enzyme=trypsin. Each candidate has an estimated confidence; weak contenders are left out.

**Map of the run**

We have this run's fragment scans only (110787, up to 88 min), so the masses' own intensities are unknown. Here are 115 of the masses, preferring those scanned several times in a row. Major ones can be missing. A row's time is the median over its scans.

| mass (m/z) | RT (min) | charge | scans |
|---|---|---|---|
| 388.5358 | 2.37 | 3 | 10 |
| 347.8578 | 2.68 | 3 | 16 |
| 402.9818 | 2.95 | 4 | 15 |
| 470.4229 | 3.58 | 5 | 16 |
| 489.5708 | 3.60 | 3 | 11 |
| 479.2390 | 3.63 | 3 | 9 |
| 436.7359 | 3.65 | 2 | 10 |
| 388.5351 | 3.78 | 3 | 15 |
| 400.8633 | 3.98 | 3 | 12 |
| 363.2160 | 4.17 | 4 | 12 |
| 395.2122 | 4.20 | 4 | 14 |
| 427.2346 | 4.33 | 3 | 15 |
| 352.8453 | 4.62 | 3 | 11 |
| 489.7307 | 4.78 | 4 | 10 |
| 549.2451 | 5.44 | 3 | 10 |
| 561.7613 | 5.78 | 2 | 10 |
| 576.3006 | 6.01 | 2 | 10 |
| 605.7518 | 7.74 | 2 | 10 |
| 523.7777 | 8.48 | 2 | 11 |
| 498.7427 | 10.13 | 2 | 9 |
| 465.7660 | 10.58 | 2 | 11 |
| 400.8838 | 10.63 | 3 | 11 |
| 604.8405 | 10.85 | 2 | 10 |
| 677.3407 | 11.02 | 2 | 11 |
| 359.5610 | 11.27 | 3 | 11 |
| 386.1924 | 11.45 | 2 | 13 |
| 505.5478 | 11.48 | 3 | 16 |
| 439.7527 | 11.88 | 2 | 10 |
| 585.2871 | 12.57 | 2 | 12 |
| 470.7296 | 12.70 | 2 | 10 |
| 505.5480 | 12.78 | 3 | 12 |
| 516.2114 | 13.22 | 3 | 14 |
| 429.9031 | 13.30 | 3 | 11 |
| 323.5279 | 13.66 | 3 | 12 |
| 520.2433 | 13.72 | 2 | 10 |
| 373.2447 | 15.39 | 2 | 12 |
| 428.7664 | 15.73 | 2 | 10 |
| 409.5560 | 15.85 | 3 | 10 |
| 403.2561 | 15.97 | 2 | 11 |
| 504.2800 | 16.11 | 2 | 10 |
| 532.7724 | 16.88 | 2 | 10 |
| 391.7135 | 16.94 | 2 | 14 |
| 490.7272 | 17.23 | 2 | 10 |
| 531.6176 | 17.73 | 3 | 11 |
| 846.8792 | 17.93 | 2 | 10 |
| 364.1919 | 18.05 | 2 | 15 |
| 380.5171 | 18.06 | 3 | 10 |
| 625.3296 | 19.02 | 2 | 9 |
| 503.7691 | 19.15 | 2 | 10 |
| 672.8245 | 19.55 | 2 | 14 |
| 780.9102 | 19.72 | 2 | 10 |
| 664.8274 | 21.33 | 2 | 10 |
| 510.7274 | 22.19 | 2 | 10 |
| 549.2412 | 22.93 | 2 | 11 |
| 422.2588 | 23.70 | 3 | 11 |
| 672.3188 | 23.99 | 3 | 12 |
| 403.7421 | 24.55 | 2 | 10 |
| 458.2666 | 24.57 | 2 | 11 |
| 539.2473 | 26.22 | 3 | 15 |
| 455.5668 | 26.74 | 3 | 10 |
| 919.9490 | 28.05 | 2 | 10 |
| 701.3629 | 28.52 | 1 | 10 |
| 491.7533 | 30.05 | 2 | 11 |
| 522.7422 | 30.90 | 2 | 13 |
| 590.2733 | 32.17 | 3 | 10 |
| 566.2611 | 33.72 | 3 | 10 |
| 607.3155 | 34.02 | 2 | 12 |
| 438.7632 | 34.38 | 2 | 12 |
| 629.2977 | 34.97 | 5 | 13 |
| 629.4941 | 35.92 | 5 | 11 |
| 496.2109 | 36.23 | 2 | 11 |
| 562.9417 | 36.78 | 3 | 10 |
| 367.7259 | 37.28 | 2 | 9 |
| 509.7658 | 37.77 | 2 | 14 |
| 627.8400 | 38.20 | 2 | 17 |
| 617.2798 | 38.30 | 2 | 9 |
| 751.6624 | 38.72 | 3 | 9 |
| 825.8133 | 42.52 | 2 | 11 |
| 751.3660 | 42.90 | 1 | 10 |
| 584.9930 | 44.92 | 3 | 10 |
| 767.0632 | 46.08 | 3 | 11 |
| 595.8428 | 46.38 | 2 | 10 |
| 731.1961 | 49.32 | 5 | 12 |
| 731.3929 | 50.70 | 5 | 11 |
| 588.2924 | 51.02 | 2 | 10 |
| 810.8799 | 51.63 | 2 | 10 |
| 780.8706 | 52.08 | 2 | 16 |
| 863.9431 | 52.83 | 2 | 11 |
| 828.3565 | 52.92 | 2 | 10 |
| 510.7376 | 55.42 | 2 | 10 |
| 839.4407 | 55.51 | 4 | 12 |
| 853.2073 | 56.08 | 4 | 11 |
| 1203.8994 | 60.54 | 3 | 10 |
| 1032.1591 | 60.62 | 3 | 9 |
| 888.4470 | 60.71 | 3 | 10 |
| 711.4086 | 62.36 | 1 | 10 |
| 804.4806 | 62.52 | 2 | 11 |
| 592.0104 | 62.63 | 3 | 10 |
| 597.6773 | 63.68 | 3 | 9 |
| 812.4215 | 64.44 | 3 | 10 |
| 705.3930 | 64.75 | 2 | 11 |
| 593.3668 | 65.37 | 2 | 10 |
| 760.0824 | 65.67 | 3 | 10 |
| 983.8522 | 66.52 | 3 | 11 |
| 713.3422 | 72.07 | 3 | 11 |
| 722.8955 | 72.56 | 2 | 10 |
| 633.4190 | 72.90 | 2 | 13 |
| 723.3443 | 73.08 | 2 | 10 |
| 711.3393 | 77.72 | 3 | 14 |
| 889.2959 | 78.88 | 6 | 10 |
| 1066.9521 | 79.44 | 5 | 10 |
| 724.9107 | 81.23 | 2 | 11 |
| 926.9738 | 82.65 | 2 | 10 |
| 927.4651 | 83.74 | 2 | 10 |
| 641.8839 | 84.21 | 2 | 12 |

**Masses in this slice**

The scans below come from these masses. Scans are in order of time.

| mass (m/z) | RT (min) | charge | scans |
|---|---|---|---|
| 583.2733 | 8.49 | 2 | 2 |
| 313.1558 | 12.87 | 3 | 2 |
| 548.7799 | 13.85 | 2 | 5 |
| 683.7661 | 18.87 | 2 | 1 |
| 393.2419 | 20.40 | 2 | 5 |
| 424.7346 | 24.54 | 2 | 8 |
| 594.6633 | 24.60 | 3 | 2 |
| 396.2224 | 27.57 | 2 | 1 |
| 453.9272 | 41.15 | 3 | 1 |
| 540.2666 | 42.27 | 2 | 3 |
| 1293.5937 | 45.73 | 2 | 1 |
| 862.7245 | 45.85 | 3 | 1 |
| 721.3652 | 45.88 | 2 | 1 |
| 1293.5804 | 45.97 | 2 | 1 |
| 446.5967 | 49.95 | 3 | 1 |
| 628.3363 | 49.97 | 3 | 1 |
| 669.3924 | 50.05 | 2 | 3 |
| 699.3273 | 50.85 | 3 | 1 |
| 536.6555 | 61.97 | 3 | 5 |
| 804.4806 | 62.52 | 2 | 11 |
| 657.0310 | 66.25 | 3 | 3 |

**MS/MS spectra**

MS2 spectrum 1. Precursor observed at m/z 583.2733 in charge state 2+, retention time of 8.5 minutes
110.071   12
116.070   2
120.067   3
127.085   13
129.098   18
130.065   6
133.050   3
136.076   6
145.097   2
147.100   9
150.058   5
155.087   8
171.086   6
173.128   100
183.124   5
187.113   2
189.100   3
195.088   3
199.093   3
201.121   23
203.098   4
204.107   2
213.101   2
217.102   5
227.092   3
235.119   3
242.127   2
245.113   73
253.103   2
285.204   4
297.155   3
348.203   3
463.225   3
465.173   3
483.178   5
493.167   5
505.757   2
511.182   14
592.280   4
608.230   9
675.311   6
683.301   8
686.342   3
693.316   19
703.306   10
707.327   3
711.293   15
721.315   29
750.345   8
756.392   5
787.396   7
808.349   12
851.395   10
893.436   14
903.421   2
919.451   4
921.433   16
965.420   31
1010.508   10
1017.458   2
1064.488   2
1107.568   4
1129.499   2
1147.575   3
Candidates:
- TVEEDHPIPE (98%)
Ions assigned: y2 245.113, y6 707.327, y8 965.420, y9 1064.488, b2 201.121, b6 711.293, b7 808.349, b8 921.433, b8-H2O 903.421, a2 173.128, a6 683.301, a8 893.436, int. HP 235.119, int. HPI 348.203, imm(H) 110.071

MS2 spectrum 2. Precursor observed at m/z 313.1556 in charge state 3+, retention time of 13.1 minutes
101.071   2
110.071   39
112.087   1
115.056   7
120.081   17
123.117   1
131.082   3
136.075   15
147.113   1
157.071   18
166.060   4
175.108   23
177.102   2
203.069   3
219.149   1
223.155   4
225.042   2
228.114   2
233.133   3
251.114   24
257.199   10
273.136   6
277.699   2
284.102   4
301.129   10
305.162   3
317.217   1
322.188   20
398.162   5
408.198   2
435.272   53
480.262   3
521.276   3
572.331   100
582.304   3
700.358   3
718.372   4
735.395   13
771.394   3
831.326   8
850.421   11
Candidates:
- SDYHLFR (99%)
Ions assigned: y2 322.188, y3 435.272, y4 572.331, y5 735.395, y6 850.421, b2 203.069, y2-NH3 305.162, y5-NH3 718.372, int. YH-CO 273.136, int. YH 301.129, imm(H) 110.071, imm(R-NH3) 112.087, imm(F) 120.081, imm(Y) 136.075

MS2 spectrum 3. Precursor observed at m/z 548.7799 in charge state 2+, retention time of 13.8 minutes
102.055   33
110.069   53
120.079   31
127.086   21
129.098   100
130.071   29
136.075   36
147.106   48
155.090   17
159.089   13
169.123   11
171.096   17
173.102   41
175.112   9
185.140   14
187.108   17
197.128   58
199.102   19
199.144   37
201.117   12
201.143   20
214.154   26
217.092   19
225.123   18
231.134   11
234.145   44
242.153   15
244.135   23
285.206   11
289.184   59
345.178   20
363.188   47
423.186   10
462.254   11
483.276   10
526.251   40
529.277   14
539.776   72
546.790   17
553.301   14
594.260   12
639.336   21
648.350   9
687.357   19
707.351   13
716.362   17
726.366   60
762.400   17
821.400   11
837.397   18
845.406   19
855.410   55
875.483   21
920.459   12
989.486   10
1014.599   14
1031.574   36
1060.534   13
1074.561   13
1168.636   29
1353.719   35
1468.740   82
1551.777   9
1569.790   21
Candidates:
- QLESLYESK (99%)
Ions assigned: y2 234.145, y3 363.188, y4 526.251, y5 639.336, y6 726.366, y7 855.410, b2 242.153, y3-H2O 345.178, y7-H2O 837.397, b2-NH3 225.123, b5-H2O 553.301, b6-H2O 716.362, b7-H2O 845.406, a2 214.154, precursor-H2O^2 539.776, imm(E) 102.055, imm(Y) 136.075

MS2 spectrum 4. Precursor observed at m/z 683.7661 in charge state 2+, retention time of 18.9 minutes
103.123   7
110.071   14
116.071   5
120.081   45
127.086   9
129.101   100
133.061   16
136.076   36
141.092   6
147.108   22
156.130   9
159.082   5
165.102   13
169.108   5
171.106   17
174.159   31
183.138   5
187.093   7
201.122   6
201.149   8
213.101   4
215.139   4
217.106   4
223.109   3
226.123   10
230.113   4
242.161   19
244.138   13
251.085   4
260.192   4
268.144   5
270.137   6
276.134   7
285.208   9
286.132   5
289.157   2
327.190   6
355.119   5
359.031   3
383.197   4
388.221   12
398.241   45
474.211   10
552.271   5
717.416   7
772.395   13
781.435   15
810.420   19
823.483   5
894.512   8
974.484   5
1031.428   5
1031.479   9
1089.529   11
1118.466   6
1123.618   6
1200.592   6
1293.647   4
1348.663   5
Candidates: none found

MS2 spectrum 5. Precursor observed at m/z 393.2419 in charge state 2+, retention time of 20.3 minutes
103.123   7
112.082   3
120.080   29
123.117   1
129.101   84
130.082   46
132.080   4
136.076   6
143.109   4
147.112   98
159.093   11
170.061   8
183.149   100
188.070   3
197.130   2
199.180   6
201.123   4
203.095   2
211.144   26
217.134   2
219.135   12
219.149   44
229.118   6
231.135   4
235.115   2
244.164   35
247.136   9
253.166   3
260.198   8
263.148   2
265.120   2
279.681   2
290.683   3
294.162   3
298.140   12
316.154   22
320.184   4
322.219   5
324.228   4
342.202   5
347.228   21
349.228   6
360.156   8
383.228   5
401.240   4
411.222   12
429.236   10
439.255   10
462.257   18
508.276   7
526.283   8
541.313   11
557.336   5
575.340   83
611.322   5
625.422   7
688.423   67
Candidates:
- PILDSIK (95%)
Ions assigned: y1 147.112, y2 260.198, y3 347.228, y4 462.257, y5 575.340, y6 688.423, b2 211.144, b3 324.228, b4 439.255, b5 526.283, y1-H2O 129.101, b5-H2O 508.276, a2 183.149, int. SI 201.123, int. LD 229.118, int. ILD 342.202, int. ILDS 429.236

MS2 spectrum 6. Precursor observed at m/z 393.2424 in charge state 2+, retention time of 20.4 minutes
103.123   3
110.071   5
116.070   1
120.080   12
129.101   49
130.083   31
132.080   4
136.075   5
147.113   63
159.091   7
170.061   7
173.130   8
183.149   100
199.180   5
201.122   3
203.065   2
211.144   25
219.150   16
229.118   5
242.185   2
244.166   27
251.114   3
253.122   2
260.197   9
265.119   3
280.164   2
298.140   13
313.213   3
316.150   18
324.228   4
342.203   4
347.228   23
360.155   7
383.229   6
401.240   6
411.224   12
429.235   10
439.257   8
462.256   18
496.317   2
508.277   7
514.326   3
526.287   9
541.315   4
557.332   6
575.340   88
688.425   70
Same precursor as scan 5 and at about the same time. The peaks in common include that scan's b4, b5, y1, y2, y3, y4, y5 and y6.
Candidates:
- PILDSIK (95%)
Ions assigned: y1 147.113, y2 260.197, y3 347.228, y4 462.256, y5 575.340, y6 688.425, b2 211.144, b3 324.228, b4 439.257, b5 526.287, y1-H2O 129.101, y2-H2O 242.185, y5-H2O 557.332, b5-H2O 508.277, a2 183.149, int. SI-CO 173.130, int. SI 201.122, int. DS 203.065, int. LD 229.118, int. LDS-H2O 298.140, int. LDS 316.150, int. ILD 342.203, int. ILDS 429.235

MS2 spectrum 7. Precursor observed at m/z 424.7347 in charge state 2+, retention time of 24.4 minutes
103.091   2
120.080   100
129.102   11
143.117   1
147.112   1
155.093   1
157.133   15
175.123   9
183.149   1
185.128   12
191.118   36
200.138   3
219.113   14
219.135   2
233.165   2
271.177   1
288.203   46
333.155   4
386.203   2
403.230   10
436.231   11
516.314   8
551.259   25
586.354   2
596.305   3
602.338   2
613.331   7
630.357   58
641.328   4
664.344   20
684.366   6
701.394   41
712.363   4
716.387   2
Candidates:
- FANIDIR (99%)
Ions assigned: y2 288.203, y3 403.230, y4 516.314, y5 630.357, y6 701.394, b2 219.113, b3 333.155, y2-NH3 271.177, y3-NH3 386.203, y5-NH3 613.331, y6-NH3 684.366, a2 191.118, imm(F) 120.080

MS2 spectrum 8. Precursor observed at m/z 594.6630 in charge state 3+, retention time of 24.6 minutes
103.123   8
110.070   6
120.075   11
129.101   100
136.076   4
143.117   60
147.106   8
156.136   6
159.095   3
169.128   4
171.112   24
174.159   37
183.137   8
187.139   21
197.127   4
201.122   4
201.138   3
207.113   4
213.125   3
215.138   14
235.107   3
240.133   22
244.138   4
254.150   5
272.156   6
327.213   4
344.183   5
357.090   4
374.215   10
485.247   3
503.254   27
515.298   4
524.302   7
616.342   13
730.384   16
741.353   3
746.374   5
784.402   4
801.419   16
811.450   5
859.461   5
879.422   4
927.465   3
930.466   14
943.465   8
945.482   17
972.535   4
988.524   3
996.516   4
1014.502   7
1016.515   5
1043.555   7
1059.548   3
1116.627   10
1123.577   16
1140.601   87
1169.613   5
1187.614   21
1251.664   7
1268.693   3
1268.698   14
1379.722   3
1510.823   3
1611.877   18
Candidates:
- AVTLEKPIEANIEQAR (99%)
Ions assigned: y3 374.215, y4 503.254, y5 616.342, y6 730.384, y7 801.419, y8 930.466, y9 1043.555, y10 1140.601, y11 1268.698, y13 1510.823, y14 1611.877, b2 171.112, b3 272.156, y4-H2O 485.247, y7-NH3 784.402, y10-NH3 1123.577, y11-NH3 1251.664, y12-H2O 1379.722, b3-H2O 254.150, a2 143.117, int. TL-H2O 197.127, int. VT 201.122, int. TL 215.138, int. TLE 344.183

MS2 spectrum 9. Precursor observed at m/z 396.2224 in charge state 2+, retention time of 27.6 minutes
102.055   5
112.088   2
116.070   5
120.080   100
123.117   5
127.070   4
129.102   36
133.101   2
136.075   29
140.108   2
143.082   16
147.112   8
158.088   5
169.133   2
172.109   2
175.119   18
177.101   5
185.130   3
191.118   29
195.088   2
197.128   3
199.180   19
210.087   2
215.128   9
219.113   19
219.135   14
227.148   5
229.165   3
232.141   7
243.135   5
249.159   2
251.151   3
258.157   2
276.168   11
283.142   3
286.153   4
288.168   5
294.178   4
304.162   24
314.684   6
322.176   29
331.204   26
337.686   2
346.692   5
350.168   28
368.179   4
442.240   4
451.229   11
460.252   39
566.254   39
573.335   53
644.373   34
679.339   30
Candidates:
- FAIEVGR (95%)
Ions assigned: y1 175.119, y2 232.141, y4 460.252, y5 573.335, y6 644.373, b2 219.113, y4-H2O 442.240, a2 191.118, int. AI 185.130, int. IE 243.135, imm(E) 102.055, imm(R-NH3) 112.088, imm(F) 120.080

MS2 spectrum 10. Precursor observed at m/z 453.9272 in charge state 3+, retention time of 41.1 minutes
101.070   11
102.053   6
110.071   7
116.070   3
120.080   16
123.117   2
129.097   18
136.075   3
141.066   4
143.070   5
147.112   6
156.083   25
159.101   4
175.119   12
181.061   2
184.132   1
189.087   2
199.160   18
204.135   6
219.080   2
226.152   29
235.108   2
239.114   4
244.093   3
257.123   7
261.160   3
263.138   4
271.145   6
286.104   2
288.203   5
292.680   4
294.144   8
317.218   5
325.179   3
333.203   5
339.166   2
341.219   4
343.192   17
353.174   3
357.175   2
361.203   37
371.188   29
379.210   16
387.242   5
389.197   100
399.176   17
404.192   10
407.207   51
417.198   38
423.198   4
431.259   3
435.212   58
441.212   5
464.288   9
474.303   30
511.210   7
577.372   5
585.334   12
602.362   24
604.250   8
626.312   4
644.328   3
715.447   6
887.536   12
Candidates:
- IINSSEIQSVLR isolated at M+1 (90%)
Ions assigned: y1 175.119, y2 288.203, y4 474.303, y5 602.362, y6 715.447, b3 341.219, b6 644.328, y5-NH3 585.334, y5-H2O^2 292.680, b6-H2O 626.312, imm(Q) 101.070

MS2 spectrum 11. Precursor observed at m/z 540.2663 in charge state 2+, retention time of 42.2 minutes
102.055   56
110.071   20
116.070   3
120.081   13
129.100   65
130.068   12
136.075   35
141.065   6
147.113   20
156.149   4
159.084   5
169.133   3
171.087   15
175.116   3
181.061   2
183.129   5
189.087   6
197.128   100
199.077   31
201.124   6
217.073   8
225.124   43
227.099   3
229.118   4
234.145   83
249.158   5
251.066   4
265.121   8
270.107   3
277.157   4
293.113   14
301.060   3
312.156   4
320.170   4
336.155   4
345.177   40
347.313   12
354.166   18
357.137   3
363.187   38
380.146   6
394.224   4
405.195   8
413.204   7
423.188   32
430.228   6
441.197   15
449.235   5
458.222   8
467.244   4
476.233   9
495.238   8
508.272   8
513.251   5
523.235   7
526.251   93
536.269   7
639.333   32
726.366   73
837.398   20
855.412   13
Against scan 3, the neutral mass is about 17.03 Da lighter. The peaks in common include that scan's y2, y3, y4, y5, y6 and y7. Shifted by that mass: scan 3's b2 to 225.124.
Candidates:
- (pyro)-QLESLYESK (99%)
Ions assigned: y1 147.113, y2 234.145, y3 363.187, y4 526.251, y5 639.333, y5^2 320.170, y6 726.366, y7 855.412, b2 225.124, b3 354.166, b4 441.197, y3-H2O 345.177, y7-H2O 837.398, y8-NH3^2 476.233, b3-H2O 336.155, b4-H2O 423.188, b5-H2O 536.269, a2 197.128, a4 413.204, int. SL 201.124, int. LY-CO 249.158, int. LY 277.157, int. YE 293.113, int. YES 380.146, imm(E) 102.055, imm(Y) 136.075

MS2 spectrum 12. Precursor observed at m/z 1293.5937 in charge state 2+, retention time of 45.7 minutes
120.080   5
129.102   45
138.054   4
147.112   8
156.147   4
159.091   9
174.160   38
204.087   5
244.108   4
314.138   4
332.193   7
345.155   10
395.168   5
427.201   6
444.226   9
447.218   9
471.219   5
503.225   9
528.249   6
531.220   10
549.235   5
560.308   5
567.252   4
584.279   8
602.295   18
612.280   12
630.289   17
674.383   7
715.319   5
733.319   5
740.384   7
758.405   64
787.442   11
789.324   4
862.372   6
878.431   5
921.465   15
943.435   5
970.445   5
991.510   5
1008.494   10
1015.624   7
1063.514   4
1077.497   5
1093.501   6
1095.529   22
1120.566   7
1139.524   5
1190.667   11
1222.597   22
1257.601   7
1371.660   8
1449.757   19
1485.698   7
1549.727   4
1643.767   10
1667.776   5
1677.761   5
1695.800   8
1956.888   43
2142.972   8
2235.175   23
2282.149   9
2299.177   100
Candidates:
- VGETGWPTDGTNFESSYPTLDNAK (90%)
Ions assigned: y1 147.112, y3 332.193, y4 447.218, y5 560.308, y7 758.405, y8 921.465, y9 1008.494, y10 1095.529, y12 1371.660, y13 1485.698, y15 1643.767, y18 1956.888, y19 2142.972, b6 630.289, y7-H2O 740.384, y18-NH3^2 970.445, b6-H2O 612.280, a2 129.102, a6 602.295, int. GW 244.108, int. TGW 345.155, imm(F) 120.080, imm(W) 159.091

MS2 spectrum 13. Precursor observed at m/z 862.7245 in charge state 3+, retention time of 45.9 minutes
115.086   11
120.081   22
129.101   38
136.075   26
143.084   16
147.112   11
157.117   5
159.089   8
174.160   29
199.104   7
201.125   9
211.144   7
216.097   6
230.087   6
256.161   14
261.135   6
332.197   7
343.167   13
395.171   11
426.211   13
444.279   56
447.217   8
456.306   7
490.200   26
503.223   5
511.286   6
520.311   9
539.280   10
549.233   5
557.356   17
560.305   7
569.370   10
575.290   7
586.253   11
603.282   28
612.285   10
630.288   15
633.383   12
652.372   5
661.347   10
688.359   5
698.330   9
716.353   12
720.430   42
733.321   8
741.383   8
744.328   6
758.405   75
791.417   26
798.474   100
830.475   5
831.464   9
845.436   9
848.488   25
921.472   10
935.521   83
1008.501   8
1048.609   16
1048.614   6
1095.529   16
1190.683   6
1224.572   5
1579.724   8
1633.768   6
Same neutral mass as scan 12, at another charge and at about the same time. Recurring here: that scan's y1, y3, y4, y5, y7, y8, y9 and y10.
Candidates:
- VGETGWPTDGTNFESSYPTLDNAK (90%)
Ions assigned: y1 147.112, y3 332.197, y4 447.217, y5 560.305, y6 661.347, y7 758.405, y8 921.472, y9 1008.501, y10 1095.529, y11 1224.572, b6 630.288, y2-NH3 201.125, y7-NH3 741.383, b6-H2O 612.285, a2 129.101, imm(F) 120.081, imm(Y) 136.075, imm(W) 159.089

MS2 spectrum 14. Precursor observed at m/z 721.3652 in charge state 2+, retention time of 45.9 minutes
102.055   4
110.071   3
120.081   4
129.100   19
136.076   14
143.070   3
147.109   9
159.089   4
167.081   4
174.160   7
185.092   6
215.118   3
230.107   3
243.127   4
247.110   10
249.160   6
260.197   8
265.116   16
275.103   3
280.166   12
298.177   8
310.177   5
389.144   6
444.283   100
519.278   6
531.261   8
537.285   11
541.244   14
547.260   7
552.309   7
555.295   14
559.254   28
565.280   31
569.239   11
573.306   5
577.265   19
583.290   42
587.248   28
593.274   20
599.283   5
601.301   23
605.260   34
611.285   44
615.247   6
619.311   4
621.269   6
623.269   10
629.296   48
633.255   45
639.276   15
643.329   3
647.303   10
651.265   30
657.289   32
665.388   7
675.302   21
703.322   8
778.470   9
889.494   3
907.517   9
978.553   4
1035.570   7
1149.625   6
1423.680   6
Candidates:
- EYNGAELIELYK (90%)
Ions assigned: y2 310.177, y4 552.309, y5 665.388, y6 778.470, y7 907.517, y8 978.553, y9 1035.570, y10 1149.625, y7-H2O 889.494, b2-H2O 275.103, b3-H2O 389.144, a1 102.055, a2 265.116, imm(Y) 136.076

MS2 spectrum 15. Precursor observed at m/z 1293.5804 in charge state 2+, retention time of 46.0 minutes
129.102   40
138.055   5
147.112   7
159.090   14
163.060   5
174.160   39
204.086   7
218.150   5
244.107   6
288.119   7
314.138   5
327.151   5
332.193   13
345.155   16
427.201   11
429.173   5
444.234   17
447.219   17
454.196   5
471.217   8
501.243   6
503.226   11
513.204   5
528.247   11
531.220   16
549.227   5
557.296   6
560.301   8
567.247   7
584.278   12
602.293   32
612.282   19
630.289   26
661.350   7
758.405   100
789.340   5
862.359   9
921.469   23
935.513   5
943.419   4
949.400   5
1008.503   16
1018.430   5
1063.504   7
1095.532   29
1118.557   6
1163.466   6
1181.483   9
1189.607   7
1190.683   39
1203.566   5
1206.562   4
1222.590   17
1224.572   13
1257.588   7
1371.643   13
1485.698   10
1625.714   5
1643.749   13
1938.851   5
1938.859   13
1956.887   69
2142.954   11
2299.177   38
Same neutral mass as scan 13, in a different charge state and at about the same time. The peaks in common include scan 13's y4, y5, y6, y7, y8, y9, y10 and y11.
Candidates:
- VGETGWPTDGTNFESSYPTLDNAK (99%)
Ions assigned: y1 147.112, y2 218.150, y3 332.193, y4 447.219, y5 560.301, y6 661.350, y7 758.405, y8 921.469, y9 1008.503, y10 1095.532, y11 1224.572, y12 1371.643, y13 1485.698, y15 1643.749, y18 1956.887, y19 2142.954, b6 630.289, b9 943.419, y11-H2O 1206.562, y18-H2O 1938.859, b6-H2O 612.282, a2 129.102, a6 602.293, int. GW 244.107, int. GET 288.119, int. PTD 314.138, int. TGW 345.155, imm(W) 159.090

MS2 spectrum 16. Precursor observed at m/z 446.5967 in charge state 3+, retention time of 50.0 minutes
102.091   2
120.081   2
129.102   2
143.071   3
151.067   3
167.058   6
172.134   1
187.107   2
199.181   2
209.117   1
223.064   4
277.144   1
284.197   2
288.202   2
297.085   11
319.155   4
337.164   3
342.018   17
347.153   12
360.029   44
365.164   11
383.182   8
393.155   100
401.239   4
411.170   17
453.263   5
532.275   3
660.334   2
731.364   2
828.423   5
Candidates:
- LLIGLPAQDELR (90%)
Ions assigned: y2 288.202, y4 532.275, y5 660.334, y6 731.364, y7 828.423, a2 199.181

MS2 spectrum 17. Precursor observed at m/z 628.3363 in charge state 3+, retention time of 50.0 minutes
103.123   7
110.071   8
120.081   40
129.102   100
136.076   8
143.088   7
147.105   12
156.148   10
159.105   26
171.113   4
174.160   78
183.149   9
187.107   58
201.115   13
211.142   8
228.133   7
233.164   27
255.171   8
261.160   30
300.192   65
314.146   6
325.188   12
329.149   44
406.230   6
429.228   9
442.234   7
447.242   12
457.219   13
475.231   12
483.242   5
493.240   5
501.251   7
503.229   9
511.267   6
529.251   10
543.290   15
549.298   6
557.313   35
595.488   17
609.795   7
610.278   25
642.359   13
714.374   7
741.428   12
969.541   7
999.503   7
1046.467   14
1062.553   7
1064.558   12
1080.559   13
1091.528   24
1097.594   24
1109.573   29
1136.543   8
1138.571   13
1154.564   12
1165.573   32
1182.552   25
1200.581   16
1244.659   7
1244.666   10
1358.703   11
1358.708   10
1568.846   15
Candidates:
- LSNPLNFGADIVVHSATK (98%)
Ions assigned: y4 406.230, y5 543.290, y6 642.359, y7 741.428, y9 969.541, y11 1097.594, y11^2 549.298, y12 1244.666, y13 1358.708, y15 1568.846, y1-H2O 129.102, imm(H) 110.071, imm(F) 120.081

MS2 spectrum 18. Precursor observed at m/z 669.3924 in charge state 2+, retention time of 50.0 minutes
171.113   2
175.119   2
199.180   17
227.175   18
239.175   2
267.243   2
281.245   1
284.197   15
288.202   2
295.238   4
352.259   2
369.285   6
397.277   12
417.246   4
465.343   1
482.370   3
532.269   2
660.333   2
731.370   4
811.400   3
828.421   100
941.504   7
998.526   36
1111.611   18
The same neutral mass as scan 16, in a different charge state and at about the same time. Recurring here: scan 16's y2, y4, y5, y6 and y7.
Candidates:
- LLIGLPAQDELR (99%)
Ions assigned: y1 175.119, y2 288.202, y3 417.246, y4 532.269, y5 660.333, y6 731.370, y7 828.421, y8 941.504, y9 998.526, y10 1111.611, b2 227.175, b4 397.277, y7-NH3 811.400, a2 199.180, a4 369.285, int. IG 171.113, int. LIG 284.197

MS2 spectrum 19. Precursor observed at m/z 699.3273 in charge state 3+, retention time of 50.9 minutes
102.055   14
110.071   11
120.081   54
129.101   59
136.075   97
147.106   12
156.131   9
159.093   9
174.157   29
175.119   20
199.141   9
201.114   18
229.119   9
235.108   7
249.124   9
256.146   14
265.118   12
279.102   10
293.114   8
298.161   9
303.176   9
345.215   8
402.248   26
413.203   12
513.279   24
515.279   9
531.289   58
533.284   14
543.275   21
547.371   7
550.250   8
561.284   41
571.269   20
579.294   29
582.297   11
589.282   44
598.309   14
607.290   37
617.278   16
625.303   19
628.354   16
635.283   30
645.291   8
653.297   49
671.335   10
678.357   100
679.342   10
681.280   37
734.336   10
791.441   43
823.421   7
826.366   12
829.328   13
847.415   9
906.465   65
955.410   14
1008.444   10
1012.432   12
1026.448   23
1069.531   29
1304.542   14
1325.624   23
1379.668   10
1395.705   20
Candidates:
- YEKEFEEAYDLFEVQR isolated at M+1 (99%)
Ions assigned: y1 175.119, y2 303.176, y3 402.248, y4 531.289, y5 678.357, y6 791.441, y7 906.465, y8 1069.531, b2 293.114, b4 550.250, b6 826.366, b7 955.410, b8 1026.448, b10 1304.542, y4-H2O 513.279, b8-H2O 1008.444, a2 265.118, int. DL 229.119, int. AY 235.108, imm(E) 102.055, imm(F) 120.081, imm(Y) 136.075

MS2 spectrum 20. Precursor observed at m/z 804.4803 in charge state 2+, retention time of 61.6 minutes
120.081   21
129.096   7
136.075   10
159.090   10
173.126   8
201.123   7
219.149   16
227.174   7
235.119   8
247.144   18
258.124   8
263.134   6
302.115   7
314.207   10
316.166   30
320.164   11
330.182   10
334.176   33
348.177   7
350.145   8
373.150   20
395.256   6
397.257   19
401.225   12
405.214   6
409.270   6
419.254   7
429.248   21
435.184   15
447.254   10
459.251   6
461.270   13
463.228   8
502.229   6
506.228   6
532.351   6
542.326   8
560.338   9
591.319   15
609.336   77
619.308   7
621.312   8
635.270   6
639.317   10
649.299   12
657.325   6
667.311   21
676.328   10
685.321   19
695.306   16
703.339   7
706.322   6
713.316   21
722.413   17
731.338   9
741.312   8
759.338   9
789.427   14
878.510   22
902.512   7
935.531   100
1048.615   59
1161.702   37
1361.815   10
Candidates:
- VFSILLGGVIPDHLK (99%)
Ions assigned: y3 397.257, y5 609.336, y6 722.413, y8 878.510, y9 935.531, y10 1048.615, y11 1161.702, y13 1361.815, b2 247.144, b3 334.176, y5-H2O 591.319, b3-H2O 316.166, b4-H2O 429.248, a2 219.149, int. SI 201.123, int. IL 227.174, int. SIL 314.207, int. PDH 350.145, int. IPDH 463.228, imm(F) 120.081

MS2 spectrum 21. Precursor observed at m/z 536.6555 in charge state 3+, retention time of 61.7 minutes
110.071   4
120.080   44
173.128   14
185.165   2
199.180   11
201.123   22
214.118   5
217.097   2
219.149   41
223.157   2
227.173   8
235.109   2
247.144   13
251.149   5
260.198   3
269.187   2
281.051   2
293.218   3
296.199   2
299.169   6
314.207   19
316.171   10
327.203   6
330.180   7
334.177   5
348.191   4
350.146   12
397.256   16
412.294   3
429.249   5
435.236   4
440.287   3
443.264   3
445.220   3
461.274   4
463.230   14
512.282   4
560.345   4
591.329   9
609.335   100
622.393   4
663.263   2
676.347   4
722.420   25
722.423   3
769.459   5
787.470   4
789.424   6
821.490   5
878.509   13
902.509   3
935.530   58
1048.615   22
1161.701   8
The same neutral mass as scan 20, at another charge and at about the same time. The peaks in common include that scan's b3, y3, y5, y6, y8, y9, y10 and y11.
Candidates:
- VFSILLGGVIPDHLK (99%)
Ions assigned: y2 260.198, y3 397.256, y4 512.282, y5 609.335, y6 722.420, y7 821.490, y8 878.509, y9 935.530, y10 1048.615, y11 1161.701, b2 247.144, b3 334.177, b5 560.345, b8 787.470, y5-H2O 591.329, b4-H2O 429.249, b8-H2O 769.459, a2 219.149, int. SI-CO 173.128, int. IL-CO 199.180, int. SI 201.123, int. GGV 214.118, int. FS-H2O 217.097, int. HL-CO 223.157, int. IL 227.173, int. FS 235.109, int. HL 251.149, int. SIL-H2O 296.199, int. SIL 314.207, int. LGGV 327.203, int. FSI-H2O 330.180, int. FSI 348.191, int. PDH 350.146, int. FSIL 461.274, int. IPDH 463.230, imm(H) 110.071, imm(F) 120.080

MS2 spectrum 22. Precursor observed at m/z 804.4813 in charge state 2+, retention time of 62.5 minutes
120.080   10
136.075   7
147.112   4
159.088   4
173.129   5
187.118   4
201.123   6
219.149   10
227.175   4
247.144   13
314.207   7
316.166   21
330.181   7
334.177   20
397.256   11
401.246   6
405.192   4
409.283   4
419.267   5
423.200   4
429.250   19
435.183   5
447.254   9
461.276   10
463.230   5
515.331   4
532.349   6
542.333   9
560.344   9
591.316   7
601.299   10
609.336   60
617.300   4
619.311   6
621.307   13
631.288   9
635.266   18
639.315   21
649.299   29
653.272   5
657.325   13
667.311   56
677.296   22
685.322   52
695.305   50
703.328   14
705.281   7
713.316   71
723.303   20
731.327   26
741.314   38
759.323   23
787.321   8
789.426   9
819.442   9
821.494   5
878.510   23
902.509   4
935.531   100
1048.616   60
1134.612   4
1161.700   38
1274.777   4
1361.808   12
The same precursor as scan 20. The peaks in common include that scan's b3, y3, y5, y8, y9, y10, y11 and y13.
Candidates:
- VFSILLGGVIPDHLK (99%)
Ions assigned: y1 147.112, y3 397.256, y5 609.336, y7 821.494, y8 878.510, y9 935.531, y10 1048.616, y11 1161.700, y12 1274.777, y13 1361.808, b2 247.144, b3 334.177, b5 560.344, b3-H2O 316.166, b4-H2O 429.250, b5-H2O 542.333, a2 219.149, a5 532.349, int. SI-CO 173.129, int. SI 201.123, int. IL 227.175, int. SIL 314.207, int. FSIL 461.276, int. IPDH 463.230, imm(F) 120.080

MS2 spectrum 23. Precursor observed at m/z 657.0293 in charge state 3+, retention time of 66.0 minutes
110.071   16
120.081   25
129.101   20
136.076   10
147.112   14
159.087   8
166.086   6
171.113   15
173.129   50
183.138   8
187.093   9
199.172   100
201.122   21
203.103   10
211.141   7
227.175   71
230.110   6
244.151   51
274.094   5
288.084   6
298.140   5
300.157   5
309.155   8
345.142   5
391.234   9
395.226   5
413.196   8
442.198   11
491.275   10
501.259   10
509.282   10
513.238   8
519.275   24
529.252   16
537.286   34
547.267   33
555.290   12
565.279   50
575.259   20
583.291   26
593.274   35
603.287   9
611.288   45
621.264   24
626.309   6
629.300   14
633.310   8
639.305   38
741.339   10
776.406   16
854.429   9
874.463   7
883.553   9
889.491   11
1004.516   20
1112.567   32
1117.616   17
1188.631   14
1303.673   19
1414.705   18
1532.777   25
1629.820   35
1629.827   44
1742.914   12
Candidates:
- LILPTQDALDLHTFFPK (99%)
Ions assigned: y1 147.112, y3 391.234, y6 776.406, y7 889.491, y8 1004.516, y9 1117.616, y10 1188.631, y11 1303.673, y13 1532.777, y14 1629.827, y15 1742.914, b2 227.175, y1-H2O 129.101, y12-NH3 1414.705, int. DAL 300.157, int. TQD 345.142, int. PTQDAL 626.309, imm(H) 110.071, imm(F) 120.081

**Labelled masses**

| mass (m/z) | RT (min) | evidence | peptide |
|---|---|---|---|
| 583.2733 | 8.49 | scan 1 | TVEEDHPIPE |
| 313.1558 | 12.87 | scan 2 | SDYHLFR |
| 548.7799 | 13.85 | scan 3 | QLESLYESK |
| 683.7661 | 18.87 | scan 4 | unknown |
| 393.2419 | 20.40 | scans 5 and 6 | PILDSIK |
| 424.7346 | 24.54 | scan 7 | FANIDIR |
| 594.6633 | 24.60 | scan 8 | AVTLEKPIEANIEQAR |
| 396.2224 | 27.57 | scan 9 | FAIEVGR |
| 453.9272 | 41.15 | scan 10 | IINSSEIQSVLR isolated at M+1 |
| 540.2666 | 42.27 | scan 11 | (pyro)-QLESLYESK |
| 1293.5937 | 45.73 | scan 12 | VGETGWPTDGTNFESSYPTLDNAK |
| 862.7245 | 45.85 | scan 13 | VGETGWPTDGTNFESSYPTLDNAK |
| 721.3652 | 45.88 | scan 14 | EYNGAELIELYK |
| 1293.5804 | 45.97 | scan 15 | VGETGWPTDGTNFESSYPTLDNAK |
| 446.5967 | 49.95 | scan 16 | LLIGLPAQDELR |
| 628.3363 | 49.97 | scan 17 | LSNPLNFGADIVVHSATK |
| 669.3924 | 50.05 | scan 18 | LLIGLPAQDELR |
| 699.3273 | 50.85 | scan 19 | YEKEFEEAYDLFEVQR isolated at M+1 |
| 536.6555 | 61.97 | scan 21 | VFSILLGGVIPDHLK |
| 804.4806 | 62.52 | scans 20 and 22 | VFSILLGGVIPDHLK |
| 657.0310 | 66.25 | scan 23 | LILPTQDALDLHTFFPK |